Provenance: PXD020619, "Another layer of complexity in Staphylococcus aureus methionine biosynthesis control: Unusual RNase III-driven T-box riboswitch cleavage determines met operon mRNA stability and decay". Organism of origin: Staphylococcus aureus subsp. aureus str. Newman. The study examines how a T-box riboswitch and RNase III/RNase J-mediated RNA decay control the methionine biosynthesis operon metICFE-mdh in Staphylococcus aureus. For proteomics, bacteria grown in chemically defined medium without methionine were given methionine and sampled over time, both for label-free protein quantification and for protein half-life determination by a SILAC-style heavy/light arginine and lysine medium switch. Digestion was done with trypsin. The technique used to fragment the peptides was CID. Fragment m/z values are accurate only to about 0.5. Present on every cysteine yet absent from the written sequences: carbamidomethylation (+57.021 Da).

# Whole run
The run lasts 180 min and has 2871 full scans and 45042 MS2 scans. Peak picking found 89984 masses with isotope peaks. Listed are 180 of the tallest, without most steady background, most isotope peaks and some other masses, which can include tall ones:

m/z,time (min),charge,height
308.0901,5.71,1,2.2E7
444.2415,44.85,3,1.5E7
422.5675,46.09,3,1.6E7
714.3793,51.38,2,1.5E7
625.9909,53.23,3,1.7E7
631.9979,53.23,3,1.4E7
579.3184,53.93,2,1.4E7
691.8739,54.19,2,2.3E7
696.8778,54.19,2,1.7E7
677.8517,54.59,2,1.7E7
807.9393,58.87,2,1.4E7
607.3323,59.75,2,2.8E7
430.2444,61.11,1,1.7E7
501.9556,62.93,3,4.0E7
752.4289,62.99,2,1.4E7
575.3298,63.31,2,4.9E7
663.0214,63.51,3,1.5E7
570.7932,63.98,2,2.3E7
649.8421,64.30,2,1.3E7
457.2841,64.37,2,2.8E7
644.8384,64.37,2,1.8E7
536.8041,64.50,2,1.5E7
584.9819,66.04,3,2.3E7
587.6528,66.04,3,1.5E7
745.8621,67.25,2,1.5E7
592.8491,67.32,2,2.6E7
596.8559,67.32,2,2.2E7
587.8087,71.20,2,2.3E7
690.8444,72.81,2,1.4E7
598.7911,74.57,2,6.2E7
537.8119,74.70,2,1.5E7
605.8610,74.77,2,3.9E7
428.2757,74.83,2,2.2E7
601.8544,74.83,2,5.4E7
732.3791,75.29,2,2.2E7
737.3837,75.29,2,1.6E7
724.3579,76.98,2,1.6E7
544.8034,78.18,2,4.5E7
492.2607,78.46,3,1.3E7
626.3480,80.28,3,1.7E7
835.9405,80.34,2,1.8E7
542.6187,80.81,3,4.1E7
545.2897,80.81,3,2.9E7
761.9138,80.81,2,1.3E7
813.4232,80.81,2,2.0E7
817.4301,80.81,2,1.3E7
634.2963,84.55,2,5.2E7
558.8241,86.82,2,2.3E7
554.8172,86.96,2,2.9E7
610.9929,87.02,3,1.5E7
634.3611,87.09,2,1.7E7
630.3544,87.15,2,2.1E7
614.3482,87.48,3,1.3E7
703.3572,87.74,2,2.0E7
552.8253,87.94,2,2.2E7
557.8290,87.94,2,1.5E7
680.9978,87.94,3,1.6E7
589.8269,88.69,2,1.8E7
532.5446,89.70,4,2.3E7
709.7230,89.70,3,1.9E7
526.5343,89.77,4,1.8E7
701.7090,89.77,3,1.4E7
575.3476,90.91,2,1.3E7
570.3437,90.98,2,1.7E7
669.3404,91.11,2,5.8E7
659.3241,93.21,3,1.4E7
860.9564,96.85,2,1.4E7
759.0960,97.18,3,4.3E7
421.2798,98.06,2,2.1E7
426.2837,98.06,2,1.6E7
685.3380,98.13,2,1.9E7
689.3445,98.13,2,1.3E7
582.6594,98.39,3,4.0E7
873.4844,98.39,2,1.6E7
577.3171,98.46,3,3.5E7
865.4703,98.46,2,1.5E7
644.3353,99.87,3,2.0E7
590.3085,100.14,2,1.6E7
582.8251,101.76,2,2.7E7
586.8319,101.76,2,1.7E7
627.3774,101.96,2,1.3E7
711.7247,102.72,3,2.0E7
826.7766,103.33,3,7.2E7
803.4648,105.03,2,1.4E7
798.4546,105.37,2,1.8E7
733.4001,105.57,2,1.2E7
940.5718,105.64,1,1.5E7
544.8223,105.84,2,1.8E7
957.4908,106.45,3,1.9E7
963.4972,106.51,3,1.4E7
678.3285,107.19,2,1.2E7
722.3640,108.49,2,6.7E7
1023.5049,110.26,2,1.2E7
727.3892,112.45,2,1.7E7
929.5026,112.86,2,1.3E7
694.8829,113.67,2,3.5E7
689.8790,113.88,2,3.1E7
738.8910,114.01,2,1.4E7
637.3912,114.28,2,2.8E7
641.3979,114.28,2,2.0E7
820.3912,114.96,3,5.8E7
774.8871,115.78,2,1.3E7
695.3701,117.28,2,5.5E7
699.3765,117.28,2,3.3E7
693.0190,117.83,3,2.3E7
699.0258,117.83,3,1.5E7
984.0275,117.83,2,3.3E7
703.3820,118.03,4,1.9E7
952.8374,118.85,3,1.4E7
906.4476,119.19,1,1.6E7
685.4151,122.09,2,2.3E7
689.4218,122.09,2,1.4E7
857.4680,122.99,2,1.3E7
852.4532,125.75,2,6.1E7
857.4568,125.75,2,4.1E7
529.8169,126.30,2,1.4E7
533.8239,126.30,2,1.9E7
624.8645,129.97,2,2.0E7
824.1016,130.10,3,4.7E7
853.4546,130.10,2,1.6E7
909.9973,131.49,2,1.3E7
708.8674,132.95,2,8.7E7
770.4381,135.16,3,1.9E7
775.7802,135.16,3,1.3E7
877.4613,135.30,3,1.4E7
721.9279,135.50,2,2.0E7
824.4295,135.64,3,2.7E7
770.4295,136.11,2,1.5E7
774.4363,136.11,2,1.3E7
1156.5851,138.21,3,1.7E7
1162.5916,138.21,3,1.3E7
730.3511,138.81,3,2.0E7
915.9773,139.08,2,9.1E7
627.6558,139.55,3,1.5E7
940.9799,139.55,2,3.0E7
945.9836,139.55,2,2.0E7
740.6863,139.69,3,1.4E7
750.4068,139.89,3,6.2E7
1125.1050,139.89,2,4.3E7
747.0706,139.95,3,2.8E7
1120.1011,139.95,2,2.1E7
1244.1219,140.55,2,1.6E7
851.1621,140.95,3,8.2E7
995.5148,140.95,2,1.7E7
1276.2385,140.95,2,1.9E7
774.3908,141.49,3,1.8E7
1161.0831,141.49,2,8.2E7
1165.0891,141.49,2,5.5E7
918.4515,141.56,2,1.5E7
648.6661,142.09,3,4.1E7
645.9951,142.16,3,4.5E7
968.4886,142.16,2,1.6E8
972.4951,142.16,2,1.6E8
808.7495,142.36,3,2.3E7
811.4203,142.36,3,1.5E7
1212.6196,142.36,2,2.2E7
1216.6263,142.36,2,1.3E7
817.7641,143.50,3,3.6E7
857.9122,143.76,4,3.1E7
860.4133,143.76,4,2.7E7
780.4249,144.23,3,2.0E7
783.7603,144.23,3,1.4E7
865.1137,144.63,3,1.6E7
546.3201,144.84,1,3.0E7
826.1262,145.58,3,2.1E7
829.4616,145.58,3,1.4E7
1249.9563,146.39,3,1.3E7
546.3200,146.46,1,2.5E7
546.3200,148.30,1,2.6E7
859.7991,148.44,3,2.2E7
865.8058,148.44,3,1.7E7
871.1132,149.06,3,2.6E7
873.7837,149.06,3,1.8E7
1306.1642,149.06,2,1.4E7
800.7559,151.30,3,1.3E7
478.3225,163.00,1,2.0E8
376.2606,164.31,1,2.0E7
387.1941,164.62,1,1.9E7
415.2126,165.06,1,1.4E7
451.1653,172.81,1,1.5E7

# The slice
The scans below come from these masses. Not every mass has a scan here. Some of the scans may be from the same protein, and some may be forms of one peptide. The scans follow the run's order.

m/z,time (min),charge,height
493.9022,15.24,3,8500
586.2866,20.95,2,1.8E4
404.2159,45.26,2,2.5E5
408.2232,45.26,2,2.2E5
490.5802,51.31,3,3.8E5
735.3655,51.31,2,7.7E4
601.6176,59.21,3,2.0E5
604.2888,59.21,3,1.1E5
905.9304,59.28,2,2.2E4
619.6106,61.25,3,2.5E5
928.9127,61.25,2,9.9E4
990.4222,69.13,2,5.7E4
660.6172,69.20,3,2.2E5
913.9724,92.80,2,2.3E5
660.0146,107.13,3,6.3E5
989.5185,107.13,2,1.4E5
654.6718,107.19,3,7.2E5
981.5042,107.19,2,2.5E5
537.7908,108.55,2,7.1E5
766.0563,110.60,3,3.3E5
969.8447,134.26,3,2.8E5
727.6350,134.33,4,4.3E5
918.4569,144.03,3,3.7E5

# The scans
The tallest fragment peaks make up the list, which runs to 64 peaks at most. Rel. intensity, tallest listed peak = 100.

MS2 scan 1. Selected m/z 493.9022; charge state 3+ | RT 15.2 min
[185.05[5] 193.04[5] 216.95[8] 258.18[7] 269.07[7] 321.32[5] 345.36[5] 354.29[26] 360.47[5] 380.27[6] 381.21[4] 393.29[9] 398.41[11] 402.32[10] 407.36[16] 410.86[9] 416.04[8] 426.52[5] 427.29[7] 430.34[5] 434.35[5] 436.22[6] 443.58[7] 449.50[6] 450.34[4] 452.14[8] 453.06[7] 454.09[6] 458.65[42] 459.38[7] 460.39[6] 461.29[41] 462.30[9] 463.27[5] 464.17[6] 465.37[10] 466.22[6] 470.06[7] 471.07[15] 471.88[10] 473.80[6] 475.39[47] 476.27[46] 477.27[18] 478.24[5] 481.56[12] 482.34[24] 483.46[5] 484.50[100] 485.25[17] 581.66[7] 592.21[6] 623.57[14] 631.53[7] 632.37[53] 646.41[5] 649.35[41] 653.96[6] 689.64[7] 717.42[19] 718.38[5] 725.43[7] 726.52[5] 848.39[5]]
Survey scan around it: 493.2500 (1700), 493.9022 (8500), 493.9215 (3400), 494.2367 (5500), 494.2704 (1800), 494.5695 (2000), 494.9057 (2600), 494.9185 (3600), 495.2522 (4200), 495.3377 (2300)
Labelled peaks:
ion	m/z
y6	592.21
y7 +G	649.35
y10 2+ +ENA	482.34
y13 2+ +TKA	632.37
b2 +TD	216.95
b6	646.41
y4-H2O	402.32
b8-H2O 2+	407.36
Matches:
  TDTKAENAGDGTATK, high, 99%

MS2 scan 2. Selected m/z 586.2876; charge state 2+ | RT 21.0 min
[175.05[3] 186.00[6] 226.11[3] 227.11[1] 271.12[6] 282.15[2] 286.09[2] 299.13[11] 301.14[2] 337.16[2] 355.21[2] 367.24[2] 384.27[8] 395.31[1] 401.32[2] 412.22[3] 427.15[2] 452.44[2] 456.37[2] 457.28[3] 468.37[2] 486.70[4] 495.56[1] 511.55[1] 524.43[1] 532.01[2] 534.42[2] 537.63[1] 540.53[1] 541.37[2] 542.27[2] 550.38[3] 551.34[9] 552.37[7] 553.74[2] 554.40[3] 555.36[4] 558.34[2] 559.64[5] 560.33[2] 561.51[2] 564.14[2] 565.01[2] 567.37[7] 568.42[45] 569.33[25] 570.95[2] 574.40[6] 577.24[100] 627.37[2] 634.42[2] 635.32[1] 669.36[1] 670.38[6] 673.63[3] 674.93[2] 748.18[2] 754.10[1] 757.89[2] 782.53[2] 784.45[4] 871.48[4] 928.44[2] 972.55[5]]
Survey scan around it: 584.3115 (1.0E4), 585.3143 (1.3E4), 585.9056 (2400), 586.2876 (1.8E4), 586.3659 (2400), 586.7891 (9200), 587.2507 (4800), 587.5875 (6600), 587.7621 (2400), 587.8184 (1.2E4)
Labelled peaks:
ion	m/z
y2 +AK(+8.01)	226.11
y5 +SLE	555.36
y6 +D	670.38
y7 +N	784.45
y8 +S	871.48
y9 +T	972.55
b9-H2O	928.44
parent-H2O 2+	577.24
Matches:
  QATSNDSLEAK(+8.01), high, 99%

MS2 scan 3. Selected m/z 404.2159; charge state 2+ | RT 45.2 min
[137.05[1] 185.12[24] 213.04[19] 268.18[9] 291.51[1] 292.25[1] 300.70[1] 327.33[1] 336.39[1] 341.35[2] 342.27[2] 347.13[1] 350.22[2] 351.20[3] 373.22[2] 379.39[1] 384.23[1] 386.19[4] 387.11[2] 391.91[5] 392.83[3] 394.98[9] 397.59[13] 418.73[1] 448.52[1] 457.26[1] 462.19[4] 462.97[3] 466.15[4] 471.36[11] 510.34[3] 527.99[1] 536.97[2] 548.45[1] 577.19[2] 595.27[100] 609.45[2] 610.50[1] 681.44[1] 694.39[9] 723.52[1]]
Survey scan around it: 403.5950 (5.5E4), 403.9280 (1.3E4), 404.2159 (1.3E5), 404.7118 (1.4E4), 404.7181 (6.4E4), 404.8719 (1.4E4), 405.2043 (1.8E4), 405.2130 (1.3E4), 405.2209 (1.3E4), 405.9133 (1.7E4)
Labelled peaks:
ion	m/z
y3 +GFK	351.20
y4 +D	466.15
y5 +E	595.27
y6 +V	694.39
b2 +LV	213.04
y5-H2O	577.19
a2	185.12
parent-H2O 2+	394.98
Matches:
  LVEDGFK, fairly high, 95%

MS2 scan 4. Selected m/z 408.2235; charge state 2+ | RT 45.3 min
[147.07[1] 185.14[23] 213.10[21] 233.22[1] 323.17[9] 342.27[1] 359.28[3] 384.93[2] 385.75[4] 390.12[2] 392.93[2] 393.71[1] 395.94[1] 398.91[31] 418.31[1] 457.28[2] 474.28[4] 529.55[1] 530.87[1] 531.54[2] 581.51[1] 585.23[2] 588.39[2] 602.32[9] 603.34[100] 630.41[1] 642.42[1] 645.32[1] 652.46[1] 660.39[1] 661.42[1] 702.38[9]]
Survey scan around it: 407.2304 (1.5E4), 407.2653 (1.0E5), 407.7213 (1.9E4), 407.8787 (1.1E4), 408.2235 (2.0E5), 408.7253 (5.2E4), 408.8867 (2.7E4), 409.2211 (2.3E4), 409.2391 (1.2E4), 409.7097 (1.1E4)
Relative to scan 3, this peptide measures about 8.02 Da heavier. Recurring here: scan 3's b2. Shifted by that mass: scan 3's y3 to 359.28, y4 to 474.28, y5 to 603.34, y6 to 702.38.
Labelled peaks:
ion	m/z
y3 +GFK(+8.01)	359.28
y4 +D	474.28
y5 +E	603.34
y6 +V	702.38
b2 +LV	213.10
y5-H2O	585.23
a2	185.14
parent-H2O 2+	398.91
Matches:
  LVEDGFK(+8.01), high, 99%

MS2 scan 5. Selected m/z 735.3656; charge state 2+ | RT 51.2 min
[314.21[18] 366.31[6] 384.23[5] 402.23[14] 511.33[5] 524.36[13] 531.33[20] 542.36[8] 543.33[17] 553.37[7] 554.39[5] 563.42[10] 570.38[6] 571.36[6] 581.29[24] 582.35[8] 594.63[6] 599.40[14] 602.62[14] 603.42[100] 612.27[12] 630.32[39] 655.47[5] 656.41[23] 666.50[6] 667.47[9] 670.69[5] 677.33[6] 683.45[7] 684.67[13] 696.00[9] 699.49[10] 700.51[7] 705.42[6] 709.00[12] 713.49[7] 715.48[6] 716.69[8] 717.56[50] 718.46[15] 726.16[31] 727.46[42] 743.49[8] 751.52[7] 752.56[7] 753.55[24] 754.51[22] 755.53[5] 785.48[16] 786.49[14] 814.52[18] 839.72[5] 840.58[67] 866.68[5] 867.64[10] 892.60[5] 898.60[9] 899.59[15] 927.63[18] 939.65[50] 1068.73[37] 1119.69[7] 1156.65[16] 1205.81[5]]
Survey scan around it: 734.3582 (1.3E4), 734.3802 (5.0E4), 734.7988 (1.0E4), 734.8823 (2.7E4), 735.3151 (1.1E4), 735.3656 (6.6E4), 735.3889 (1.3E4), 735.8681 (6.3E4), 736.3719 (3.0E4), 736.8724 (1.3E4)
Labelled peaks:
ion	m/z
y2 +ER(+10.01)	314.21
y4 +ND	543.33
y5 +I	656.41
y6 +A	727.46
y7 +I	840.58
y8 +V	939.65
y9 +E	1068.73
y10 +H	1205.81
y10 2+	603.42
b3 +TYH	402.23
b4 +E	531.33
b5 +V	630.32
b6 +I	743.49
b7 +A	814.52
b8 +I	927.63
b10 +ND	1156.65
b3-H2O	384.23
a6	715.48
a8	899.59
parent-H2O 2+	726.16
Matches:
  TYHEVIAINDER(+10.01), high, 99%

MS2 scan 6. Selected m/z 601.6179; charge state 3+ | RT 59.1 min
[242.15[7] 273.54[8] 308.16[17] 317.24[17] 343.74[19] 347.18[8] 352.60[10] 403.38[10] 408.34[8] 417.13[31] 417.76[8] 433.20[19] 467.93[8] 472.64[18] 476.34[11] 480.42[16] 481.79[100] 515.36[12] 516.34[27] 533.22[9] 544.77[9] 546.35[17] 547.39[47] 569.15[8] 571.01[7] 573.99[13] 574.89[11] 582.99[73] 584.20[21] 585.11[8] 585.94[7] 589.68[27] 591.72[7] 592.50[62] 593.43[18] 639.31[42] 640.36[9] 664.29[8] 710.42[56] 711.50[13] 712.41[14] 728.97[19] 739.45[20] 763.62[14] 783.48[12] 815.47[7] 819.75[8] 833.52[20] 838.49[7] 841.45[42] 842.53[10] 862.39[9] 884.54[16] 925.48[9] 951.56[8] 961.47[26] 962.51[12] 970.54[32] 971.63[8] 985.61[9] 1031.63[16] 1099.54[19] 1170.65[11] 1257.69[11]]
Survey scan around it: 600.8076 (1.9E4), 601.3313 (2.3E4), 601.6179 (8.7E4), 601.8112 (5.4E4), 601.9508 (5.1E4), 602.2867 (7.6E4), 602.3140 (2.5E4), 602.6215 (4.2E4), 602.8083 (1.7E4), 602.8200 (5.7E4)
Labelled peaks:
ion	m/z
y3 +SLK	347.18
y4 +E	476.34
y5 +Y	639.31
y6 +A	710.42
y7 +M	841.45
y8 +E	970.54
y9 +E	1099.54
y10 +A	1170.65
y11 +S	1257.69
b4	433.20
b5 +L	546.35
b6 2+ +S	317.24
b8 2+ +AE	417.13
b9 2+ +E	481.79
b10 2+ +M	547.39
b11 2+ +A	582.99
b12 2+ +Y	664.29
b13 2+ +E	728.97
y2-H2O	242.15
b8-H2O	815.47
b8-H2O 2+	408.34
b11-H2O 2+	573.99
b8 or y15 2+	833.52
y5 isotope	640.36
y6 isotope	711.50
y7 isotope	842.53
y8 isotope	971.63
Matches:
  HASHLSAEEMAYESLK, high, 99%

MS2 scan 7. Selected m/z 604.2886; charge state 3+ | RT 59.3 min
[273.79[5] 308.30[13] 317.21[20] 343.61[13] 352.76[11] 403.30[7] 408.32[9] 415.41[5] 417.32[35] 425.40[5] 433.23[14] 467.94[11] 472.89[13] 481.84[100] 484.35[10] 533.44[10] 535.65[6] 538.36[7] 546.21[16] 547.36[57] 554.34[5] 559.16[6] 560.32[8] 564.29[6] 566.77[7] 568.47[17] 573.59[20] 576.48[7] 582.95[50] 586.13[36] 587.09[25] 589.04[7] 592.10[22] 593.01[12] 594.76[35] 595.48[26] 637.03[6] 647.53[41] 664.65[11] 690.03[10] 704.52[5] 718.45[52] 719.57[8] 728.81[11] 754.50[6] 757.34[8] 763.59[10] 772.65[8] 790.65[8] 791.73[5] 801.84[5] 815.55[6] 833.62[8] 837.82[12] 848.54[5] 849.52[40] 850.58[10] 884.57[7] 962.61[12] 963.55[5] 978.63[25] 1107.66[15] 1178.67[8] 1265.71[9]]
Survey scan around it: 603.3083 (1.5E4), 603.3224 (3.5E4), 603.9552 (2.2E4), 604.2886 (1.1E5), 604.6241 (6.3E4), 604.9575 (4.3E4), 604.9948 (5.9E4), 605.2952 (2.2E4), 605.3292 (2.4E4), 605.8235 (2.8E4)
Compared with scan 6, the neutral mass is about 8.01 Da heavier. Shared peaks include scan 6's b4, b6 2+, b8 2+, b9 2+, b10 2+, b11 2+, b12 2+ and b13 2+. Moved by the same mass: scan 6's y4 to 484.35, y5 to 647.53, y6 to 718.45, y7 to 849.52, y8 to 978.63.
Labelled peaks:
ion	m/z
y4	484.35
y5 +Y	647.53
y6 +A	718.45
y7 +M	849.52
y7 2+	425.40
y8 +E	978.63
y9 +E	1107.66
y9 2+	554.34
y10 +A	1178.67
y11 +S	1265.71
y12 2+ +L	690.03
y14 2+ +SH	801.84
y15 2+ +A	837.82
b4	433.23
b5 2+ +L	273.79
b6 2+ +S	317.21
b7 +A	704.52
b7 2+	352.76
b8 +E	833.62
b8 2+	417.32
b9 +E	962.61
b9 2+	481.84
b10 2+ +M	547.36
b11 2+ +A	582.95
b12 2+ +Y	664.65
b13 2+ +E	728.81
b14 2+ +S	772.65
b4-H2O	415.41
b8-H2O	815.55
b8-H2O 2+	408.32
b9-H2O 2+	472.89
b10-H2O 2+	538.36
b14-H2O 2+	763.59
y6 isotope	719.57
y7 isotope	850.58
b9 isotope	963.55
Matches:
  HASHLSAEEMAYESLK(+8.01), high, 99%

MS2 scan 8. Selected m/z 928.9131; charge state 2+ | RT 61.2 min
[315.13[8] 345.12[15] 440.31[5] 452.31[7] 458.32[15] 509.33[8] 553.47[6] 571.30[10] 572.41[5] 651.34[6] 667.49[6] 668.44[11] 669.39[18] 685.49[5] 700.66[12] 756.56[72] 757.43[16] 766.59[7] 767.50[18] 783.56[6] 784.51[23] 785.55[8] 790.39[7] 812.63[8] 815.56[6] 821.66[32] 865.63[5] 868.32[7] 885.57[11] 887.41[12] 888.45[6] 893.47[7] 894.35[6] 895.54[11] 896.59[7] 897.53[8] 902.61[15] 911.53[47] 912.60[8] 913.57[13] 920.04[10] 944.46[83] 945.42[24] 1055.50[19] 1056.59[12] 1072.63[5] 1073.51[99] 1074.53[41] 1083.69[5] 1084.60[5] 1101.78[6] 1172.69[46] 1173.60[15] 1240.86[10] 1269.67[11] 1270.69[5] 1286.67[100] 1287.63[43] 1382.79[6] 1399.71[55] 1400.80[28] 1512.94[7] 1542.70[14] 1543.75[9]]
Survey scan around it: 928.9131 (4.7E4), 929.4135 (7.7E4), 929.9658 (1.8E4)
Labelled peaks:
ion	m/z
y2 +CK(+8.01)	315.13
y3 +H	452.31
y4 +G	509.33
y5 +C	669.39
y7 +MS	887.41
y8 +G	944.46
y9 +E	1073.51
y10 +V	1172.69
y11 +N	1286.67
y12 +L	1399.71
y12 2+	700.66
y14 2+ +EI	821.66
b3 +SQE	345.12
b4 +I	458.32
b5 +L	571.30
b6 +N	685.49
b7 +V	784.51
b8 +E	913.57
b10 +GM	1101.78
b14	1542.70
y5-H2O	651.34
y9-H2O	1055.50
y11-NH3	1269.67
y12-NH3	1382.79
y14-H2O 2+	812.63
b4-H2O	440.31
b5-H2O	553.47
b6-H2O	667.49
b6-NH3	668.44
b7-H2O	766.59
b7-NH3	767.50
b8-H2O	895.54
b10-H2O	1083.69
a7 or y6	756.56
y15 2+ or a8	885.57
parent-H2O 2+	920.04
b7 isotope	785.55
y7 isotope	888.45
y8 isotope	945.42
y9-H2O isotope	1056.59
y9 isotope	1074.53
y10 isotope	1173.60
y11-NH3 isotope	1270.69
y11 isotope	1287.63
y12 isotope	1400.80
b14 isotope	1543.75
Matches:
  SQEILNVEGMSCGHCK(+8.01), high, 99%

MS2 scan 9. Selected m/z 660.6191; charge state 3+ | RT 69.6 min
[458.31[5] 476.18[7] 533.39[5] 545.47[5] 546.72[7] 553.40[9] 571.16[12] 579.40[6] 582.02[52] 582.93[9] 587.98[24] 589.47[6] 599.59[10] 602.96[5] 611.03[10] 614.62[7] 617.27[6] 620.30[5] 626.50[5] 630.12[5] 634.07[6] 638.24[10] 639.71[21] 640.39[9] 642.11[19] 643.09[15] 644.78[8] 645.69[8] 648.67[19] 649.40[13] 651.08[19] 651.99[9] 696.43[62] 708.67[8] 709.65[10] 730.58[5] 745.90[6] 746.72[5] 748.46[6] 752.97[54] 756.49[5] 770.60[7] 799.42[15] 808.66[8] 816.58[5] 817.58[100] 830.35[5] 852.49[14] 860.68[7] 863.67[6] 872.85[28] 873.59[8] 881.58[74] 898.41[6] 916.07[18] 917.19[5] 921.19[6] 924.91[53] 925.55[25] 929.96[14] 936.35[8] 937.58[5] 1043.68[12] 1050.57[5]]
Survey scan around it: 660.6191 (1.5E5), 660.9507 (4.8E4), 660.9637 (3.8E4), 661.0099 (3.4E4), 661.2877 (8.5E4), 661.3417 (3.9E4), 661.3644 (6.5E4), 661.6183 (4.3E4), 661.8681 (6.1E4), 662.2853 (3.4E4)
Labelled peaks:
ion	m/z
y8	936.35
y9 2+ +E	533.39
y11 2+ +NV	639.71
y12 2+ +L	696.43
y13 2+ +I	752.97
y14 2+ +E	817.58
y15 2+ +Q	881.58
y16 2+ +S	924.91
b4	476.18
b7 +ILN	816.58
y16-H2O 2+	916.07
b5-H2O	571.16
b7-NH3	799.42
Matches:
  MSQEILNVEGMSCGHCK, high, 99%

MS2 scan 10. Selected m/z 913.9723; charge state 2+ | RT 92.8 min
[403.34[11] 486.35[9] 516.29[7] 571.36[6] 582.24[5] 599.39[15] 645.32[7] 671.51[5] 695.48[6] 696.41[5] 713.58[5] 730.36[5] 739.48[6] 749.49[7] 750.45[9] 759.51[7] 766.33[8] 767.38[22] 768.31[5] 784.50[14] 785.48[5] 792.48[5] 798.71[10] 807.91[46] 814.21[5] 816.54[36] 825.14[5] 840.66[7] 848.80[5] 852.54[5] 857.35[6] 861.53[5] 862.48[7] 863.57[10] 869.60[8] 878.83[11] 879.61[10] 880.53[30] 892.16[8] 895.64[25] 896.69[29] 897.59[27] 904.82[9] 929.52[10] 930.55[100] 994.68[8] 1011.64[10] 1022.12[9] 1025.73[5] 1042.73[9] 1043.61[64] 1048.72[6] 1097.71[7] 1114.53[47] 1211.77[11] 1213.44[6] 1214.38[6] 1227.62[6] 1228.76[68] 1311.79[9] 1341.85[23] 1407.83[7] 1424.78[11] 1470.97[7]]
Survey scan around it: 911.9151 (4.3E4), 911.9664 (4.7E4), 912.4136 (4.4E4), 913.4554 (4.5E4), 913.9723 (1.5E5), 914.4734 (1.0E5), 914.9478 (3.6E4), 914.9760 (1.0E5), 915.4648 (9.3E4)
Labelled peaks:
ion	m/z
y3 +TFK(+8.01)	403.34
y4 +I	516.29
y5 +E	645.32
y6 +N	759.51
y7 +G	816.54
y8 +N	930.55
y9 +I	1043.61
y10 +A	1114.53
y11 +N	1228.76
y12 +I	1341.85
y12 2+	671.51
y13 +E	1470.97
b4	486.35
b5 +I	599.39
b6 +N	713.58
b7 +A	784.50
b8 +I	897.59
b9 +N	1011.64
b12 +GNE	1311.79
b13 +I	1424.78
y9-H2O	1025.73
y10-NH3	1097.71
y11-NH3	1211.77
b5-NH3	582.24
b6-H2O	695.48
b7-H2O	766.33
b7-NH3	767.38
b8-NH3	880.53
b9-NH3	994.68
b13-NH3	1407.83
a5	571.36
a8	869.60
parent-H2O 2+	904.82
b7-NH3 isotope	768.31
b7 isotope	785.48
Matches:
  LNEEINAINGNEITFK(+8.01), high, 99%

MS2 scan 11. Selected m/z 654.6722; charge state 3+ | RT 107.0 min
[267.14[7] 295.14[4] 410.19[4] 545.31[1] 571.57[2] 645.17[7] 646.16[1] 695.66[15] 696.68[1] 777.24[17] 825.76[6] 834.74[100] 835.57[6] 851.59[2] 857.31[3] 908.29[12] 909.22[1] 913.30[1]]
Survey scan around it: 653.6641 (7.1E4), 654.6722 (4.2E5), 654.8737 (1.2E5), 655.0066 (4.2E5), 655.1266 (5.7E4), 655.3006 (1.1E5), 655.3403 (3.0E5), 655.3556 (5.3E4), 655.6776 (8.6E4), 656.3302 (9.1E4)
Labelled peaks:
ion	m/z
y12 2+	645.17
y13 2+ +T	695.66
y14 2+ +Y	777.24
y15 2+ +D	834.74
b2 +FF	295.14
b3 +D	410.19
a2	267.14
y16 2+ or b16 2+	908.29
Matches:
  FFDYTFASVGVKPNELK, fairly high, 90%

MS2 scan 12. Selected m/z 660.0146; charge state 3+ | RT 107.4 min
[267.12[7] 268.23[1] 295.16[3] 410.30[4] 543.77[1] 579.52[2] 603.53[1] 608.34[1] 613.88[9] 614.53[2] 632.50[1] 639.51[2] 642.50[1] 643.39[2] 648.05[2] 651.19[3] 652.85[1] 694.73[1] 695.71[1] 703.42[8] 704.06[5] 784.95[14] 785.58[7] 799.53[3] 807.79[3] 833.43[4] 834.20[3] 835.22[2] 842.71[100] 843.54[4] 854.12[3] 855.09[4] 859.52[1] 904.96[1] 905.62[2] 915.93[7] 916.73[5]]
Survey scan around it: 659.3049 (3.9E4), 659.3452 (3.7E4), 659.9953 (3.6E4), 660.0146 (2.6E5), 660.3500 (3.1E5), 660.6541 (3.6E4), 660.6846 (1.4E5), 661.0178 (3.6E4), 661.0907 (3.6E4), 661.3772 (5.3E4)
Relative to scan 11, the neutral mass is about 16.03 Da heavier. Shared peaks include scan 11's b2 and b3. Moved by the same mass, divided by the ion's charge: that scan's y13 2+ to 703.42, y14 2+ to 784.95, y15 2+ to 842.71.
Labelled peaks:
ion	m/z
y11 2+	579.52
y13 2+ +TF	703.42
y14 2+ +Y	784.95
y15 2+ +D	842.71
y16 2+ +F	915.93
b2 +FF	295.16
b3 +D	410.30
y15-H2O 2+	833.43
a2	267.12
Matches:
  FFDYTFASVGVK(+8.01)PNELK(+8.01), high, 99%

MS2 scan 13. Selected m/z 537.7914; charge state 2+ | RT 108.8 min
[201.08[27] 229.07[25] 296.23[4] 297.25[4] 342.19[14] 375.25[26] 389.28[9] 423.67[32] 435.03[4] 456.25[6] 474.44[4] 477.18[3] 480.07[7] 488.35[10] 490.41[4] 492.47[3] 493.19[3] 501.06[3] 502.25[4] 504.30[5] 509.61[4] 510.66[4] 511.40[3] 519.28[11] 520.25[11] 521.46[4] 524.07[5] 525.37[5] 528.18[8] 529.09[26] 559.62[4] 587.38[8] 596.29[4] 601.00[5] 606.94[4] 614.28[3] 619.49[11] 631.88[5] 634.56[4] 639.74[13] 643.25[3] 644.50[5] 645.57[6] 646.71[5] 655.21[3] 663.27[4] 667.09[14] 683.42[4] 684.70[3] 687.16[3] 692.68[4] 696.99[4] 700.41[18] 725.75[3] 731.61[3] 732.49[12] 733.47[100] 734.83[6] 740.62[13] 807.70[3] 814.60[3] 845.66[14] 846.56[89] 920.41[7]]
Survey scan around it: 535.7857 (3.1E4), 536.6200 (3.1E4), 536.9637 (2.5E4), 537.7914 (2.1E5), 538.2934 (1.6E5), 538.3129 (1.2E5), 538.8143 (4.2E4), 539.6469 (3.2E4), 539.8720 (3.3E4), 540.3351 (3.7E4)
Labelled peaks:
ion	m/z
y3 +GYK(+8.01)	375.25
y4 +I	488.35
y5 +M	619.49
y6 +N	733.47
y7 +I	846.56
y7 2+	423.67
b2 +DL	229.07
b3 +I	342.19
b4 +N	456.25
b5 +M	587.38
b6 +I	700.41
b8 +GY	920.41
b6-NH3	683.42
a2	201.08
parent-H2O 2+	529.09
Matches:
  DLINMIGYK(+8.01), high, 99%

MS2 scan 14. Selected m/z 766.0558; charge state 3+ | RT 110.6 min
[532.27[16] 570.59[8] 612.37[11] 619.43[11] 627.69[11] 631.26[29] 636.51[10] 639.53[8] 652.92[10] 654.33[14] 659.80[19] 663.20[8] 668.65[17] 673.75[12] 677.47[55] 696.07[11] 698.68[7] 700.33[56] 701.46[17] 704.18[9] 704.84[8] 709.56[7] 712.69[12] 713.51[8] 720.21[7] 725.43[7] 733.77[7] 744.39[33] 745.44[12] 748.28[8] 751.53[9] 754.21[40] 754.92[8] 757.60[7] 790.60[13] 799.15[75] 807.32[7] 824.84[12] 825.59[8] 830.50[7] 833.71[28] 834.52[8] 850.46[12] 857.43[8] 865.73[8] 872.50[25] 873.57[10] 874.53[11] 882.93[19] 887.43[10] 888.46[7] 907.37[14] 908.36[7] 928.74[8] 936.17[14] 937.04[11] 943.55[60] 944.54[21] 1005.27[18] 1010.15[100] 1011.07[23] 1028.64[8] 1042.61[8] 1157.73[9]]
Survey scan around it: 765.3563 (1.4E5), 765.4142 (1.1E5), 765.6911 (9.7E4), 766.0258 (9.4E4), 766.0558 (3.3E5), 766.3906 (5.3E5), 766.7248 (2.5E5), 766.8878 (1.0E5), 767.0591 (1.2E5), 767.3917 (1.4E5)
Labelled peaks:
ion	m/z
y4	532.27
y5 +V	631.26
y6 +L	744.39
y7 +Q	872.50
y8 +A	943.55
y9 +V	1042.61
y14 2+	799.15
b6	700.33
b11 2+	627.69
b12 2+ +V	677.47
b15 2+ +AQL	833.71
b16 2+ +V	882.93
b18 2+ +ED	1005.27
b6 isotope	701.46
y6 isotope	745.44
y7 isotope	873.57
y8 isotope	944.54
Matches:
  NDDKNLPTNQNVAQLVEDLR, fairly high, 90%

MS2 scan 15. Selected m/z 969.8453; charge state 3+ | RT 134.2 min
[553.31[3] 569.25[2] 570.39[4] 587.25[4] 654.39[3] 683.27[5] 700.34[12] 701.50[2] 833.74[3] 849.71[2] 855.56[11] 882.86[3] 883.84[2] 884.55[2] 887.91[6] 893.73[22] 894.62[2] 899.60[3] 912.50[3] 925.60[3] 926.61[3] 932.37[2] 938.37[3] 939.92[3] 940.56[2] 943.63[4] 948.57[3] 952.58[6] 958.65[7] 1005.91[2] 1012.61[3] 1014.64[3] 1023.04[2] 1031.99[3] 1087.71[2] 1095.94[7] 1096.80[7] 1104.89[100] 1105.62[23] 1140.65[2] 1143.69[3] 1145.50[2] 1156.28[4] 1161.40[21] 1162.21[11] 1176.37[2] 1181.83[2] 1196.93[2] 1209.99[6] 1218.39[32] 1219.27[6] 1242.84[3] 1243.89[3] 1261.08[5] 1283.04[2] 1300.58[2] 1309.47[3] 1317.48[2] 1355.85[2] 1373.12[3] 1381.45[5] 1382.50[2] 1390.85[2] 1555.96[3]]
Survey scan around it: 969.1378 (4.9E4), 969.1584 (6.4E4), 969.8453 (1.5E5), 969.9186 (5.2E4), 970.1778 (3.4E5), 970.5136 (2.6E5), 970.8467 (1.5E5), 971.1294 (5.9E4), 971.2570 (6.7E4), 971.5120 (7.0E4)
Against scan 14, the neutral mass is about 611.37 Da heavier. Recurring here: that scan's b6. Shifted by that mass, divided by the ion's charge: that scan's y4 to 1143.69 (y9 here), y5 to 1242.84 (y10 here), y6 to 1355.85 (y11 here), y14 2+ to 1104.89 (y19 2+ here).
Labelled peaks:
ion	m/z
y7	899.60
y8 +D	1014.64
y9 +E	1143.69
y10 +V	1242.84
y11 +L	1355.85
y15 2+	884.55
y16 2+ +Q	948.57
y19 2+ +PTN	1104.89
y20 2+ +L	1161.40
y21 2+ +N	1218.39
y22 3+ +K	855.56
y23 3+ +D	893.73
b5	587.25
b6 +L	700.34
b9 +PTN	1012.61
b10 +Q	1140.65
b5-H2O	569.25
b6 isotope	701.50
y10 isotope	1243.89
Matches:
  NDDKNLPTNQNVAQLVEDLRLEIQK, high, 99%

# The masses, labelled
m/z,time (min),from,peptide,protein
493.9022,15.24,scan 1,TDTKAENAGDGTATK,SAV0385
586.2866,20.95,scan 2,QATSNDSLEAK(+8.01),SAV0385
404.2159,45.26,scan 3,LVEDGFK,butA
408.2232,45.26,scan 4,LVEDGFK(+8.01),butA
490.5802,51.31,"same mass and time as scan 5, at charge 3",TYHEVIAINDER(+10.01),cdr
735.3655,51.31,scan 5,TYHEVIAINDER(+10.01),cdr
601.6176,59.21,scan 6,HASHLSAEEMAYESLK,hslV
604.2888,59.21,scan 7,HASHLSAEEMAYESLK(+8.01),hslV
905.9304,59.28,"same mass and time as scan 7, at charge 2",HASHLSAEEMAYESLK(+8.01),hslV
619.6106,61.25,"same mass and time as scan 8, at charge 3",SQEILNVEGMSCGHCK(+8.01),copZ
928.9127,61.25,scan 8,SQEILNVEGMSCGHCK(+8.01),copZ
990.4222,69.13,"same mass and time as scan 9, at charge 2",MSQEILNVEGMSCGHCK,copZ
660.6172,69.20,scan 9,MSQEILNVEGMSCGHCK,copZ
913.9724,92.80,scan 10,LNEEINAINGNEITFK(+8.01),cdr
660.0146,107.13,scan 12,FFDYTFASVGVK(+8.01)PNELK(+8.01),cdr
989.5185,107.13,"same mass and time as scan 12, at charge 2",FFDYTFASVGVK(+8.01)PNELK(+8.01),cdr
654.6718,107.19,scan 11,FFDYTFASVGVKPNELK,cdr
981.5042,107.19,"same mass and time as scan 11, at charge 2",FFDYTFASVGVKPNELK,cdr
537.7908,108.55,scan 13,DLINMIGYK(+8.01),cdr
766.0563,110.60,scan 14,NDDKNLPTNQNVAQLVEDLR,SAV0385
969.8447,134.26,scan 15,NDDKNLPTNQNVAQLVEDLRLEIQK,SAV0385
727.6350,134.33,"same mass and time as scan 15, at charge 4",NDDKNLPTNQNVAQLVEDLRLEIQK,SAV0385
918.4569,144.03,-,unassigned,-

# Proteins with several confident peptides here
- Scans 1, 2, 14 and 15: 4 peptides of Uncharacterized protein SAV0385 (SAV0385, P60854). These scans cover residues 85-109, 205-219 and 277-287 of its 318 residues.
- Scans 5, 10, 11, 12 and 13: 4 peptides of Coenzyme A disulfide reductase (cdr, A6QFI1). These scans cover residues 77-88, 208-223, 328-344 and 428-436 of its 438 residues.
- Scans 8 and 9: 2 peptides of Copper chaperone CopZ (copZ, A6QK48). These scans cover residues 1-17 of its 68 residues.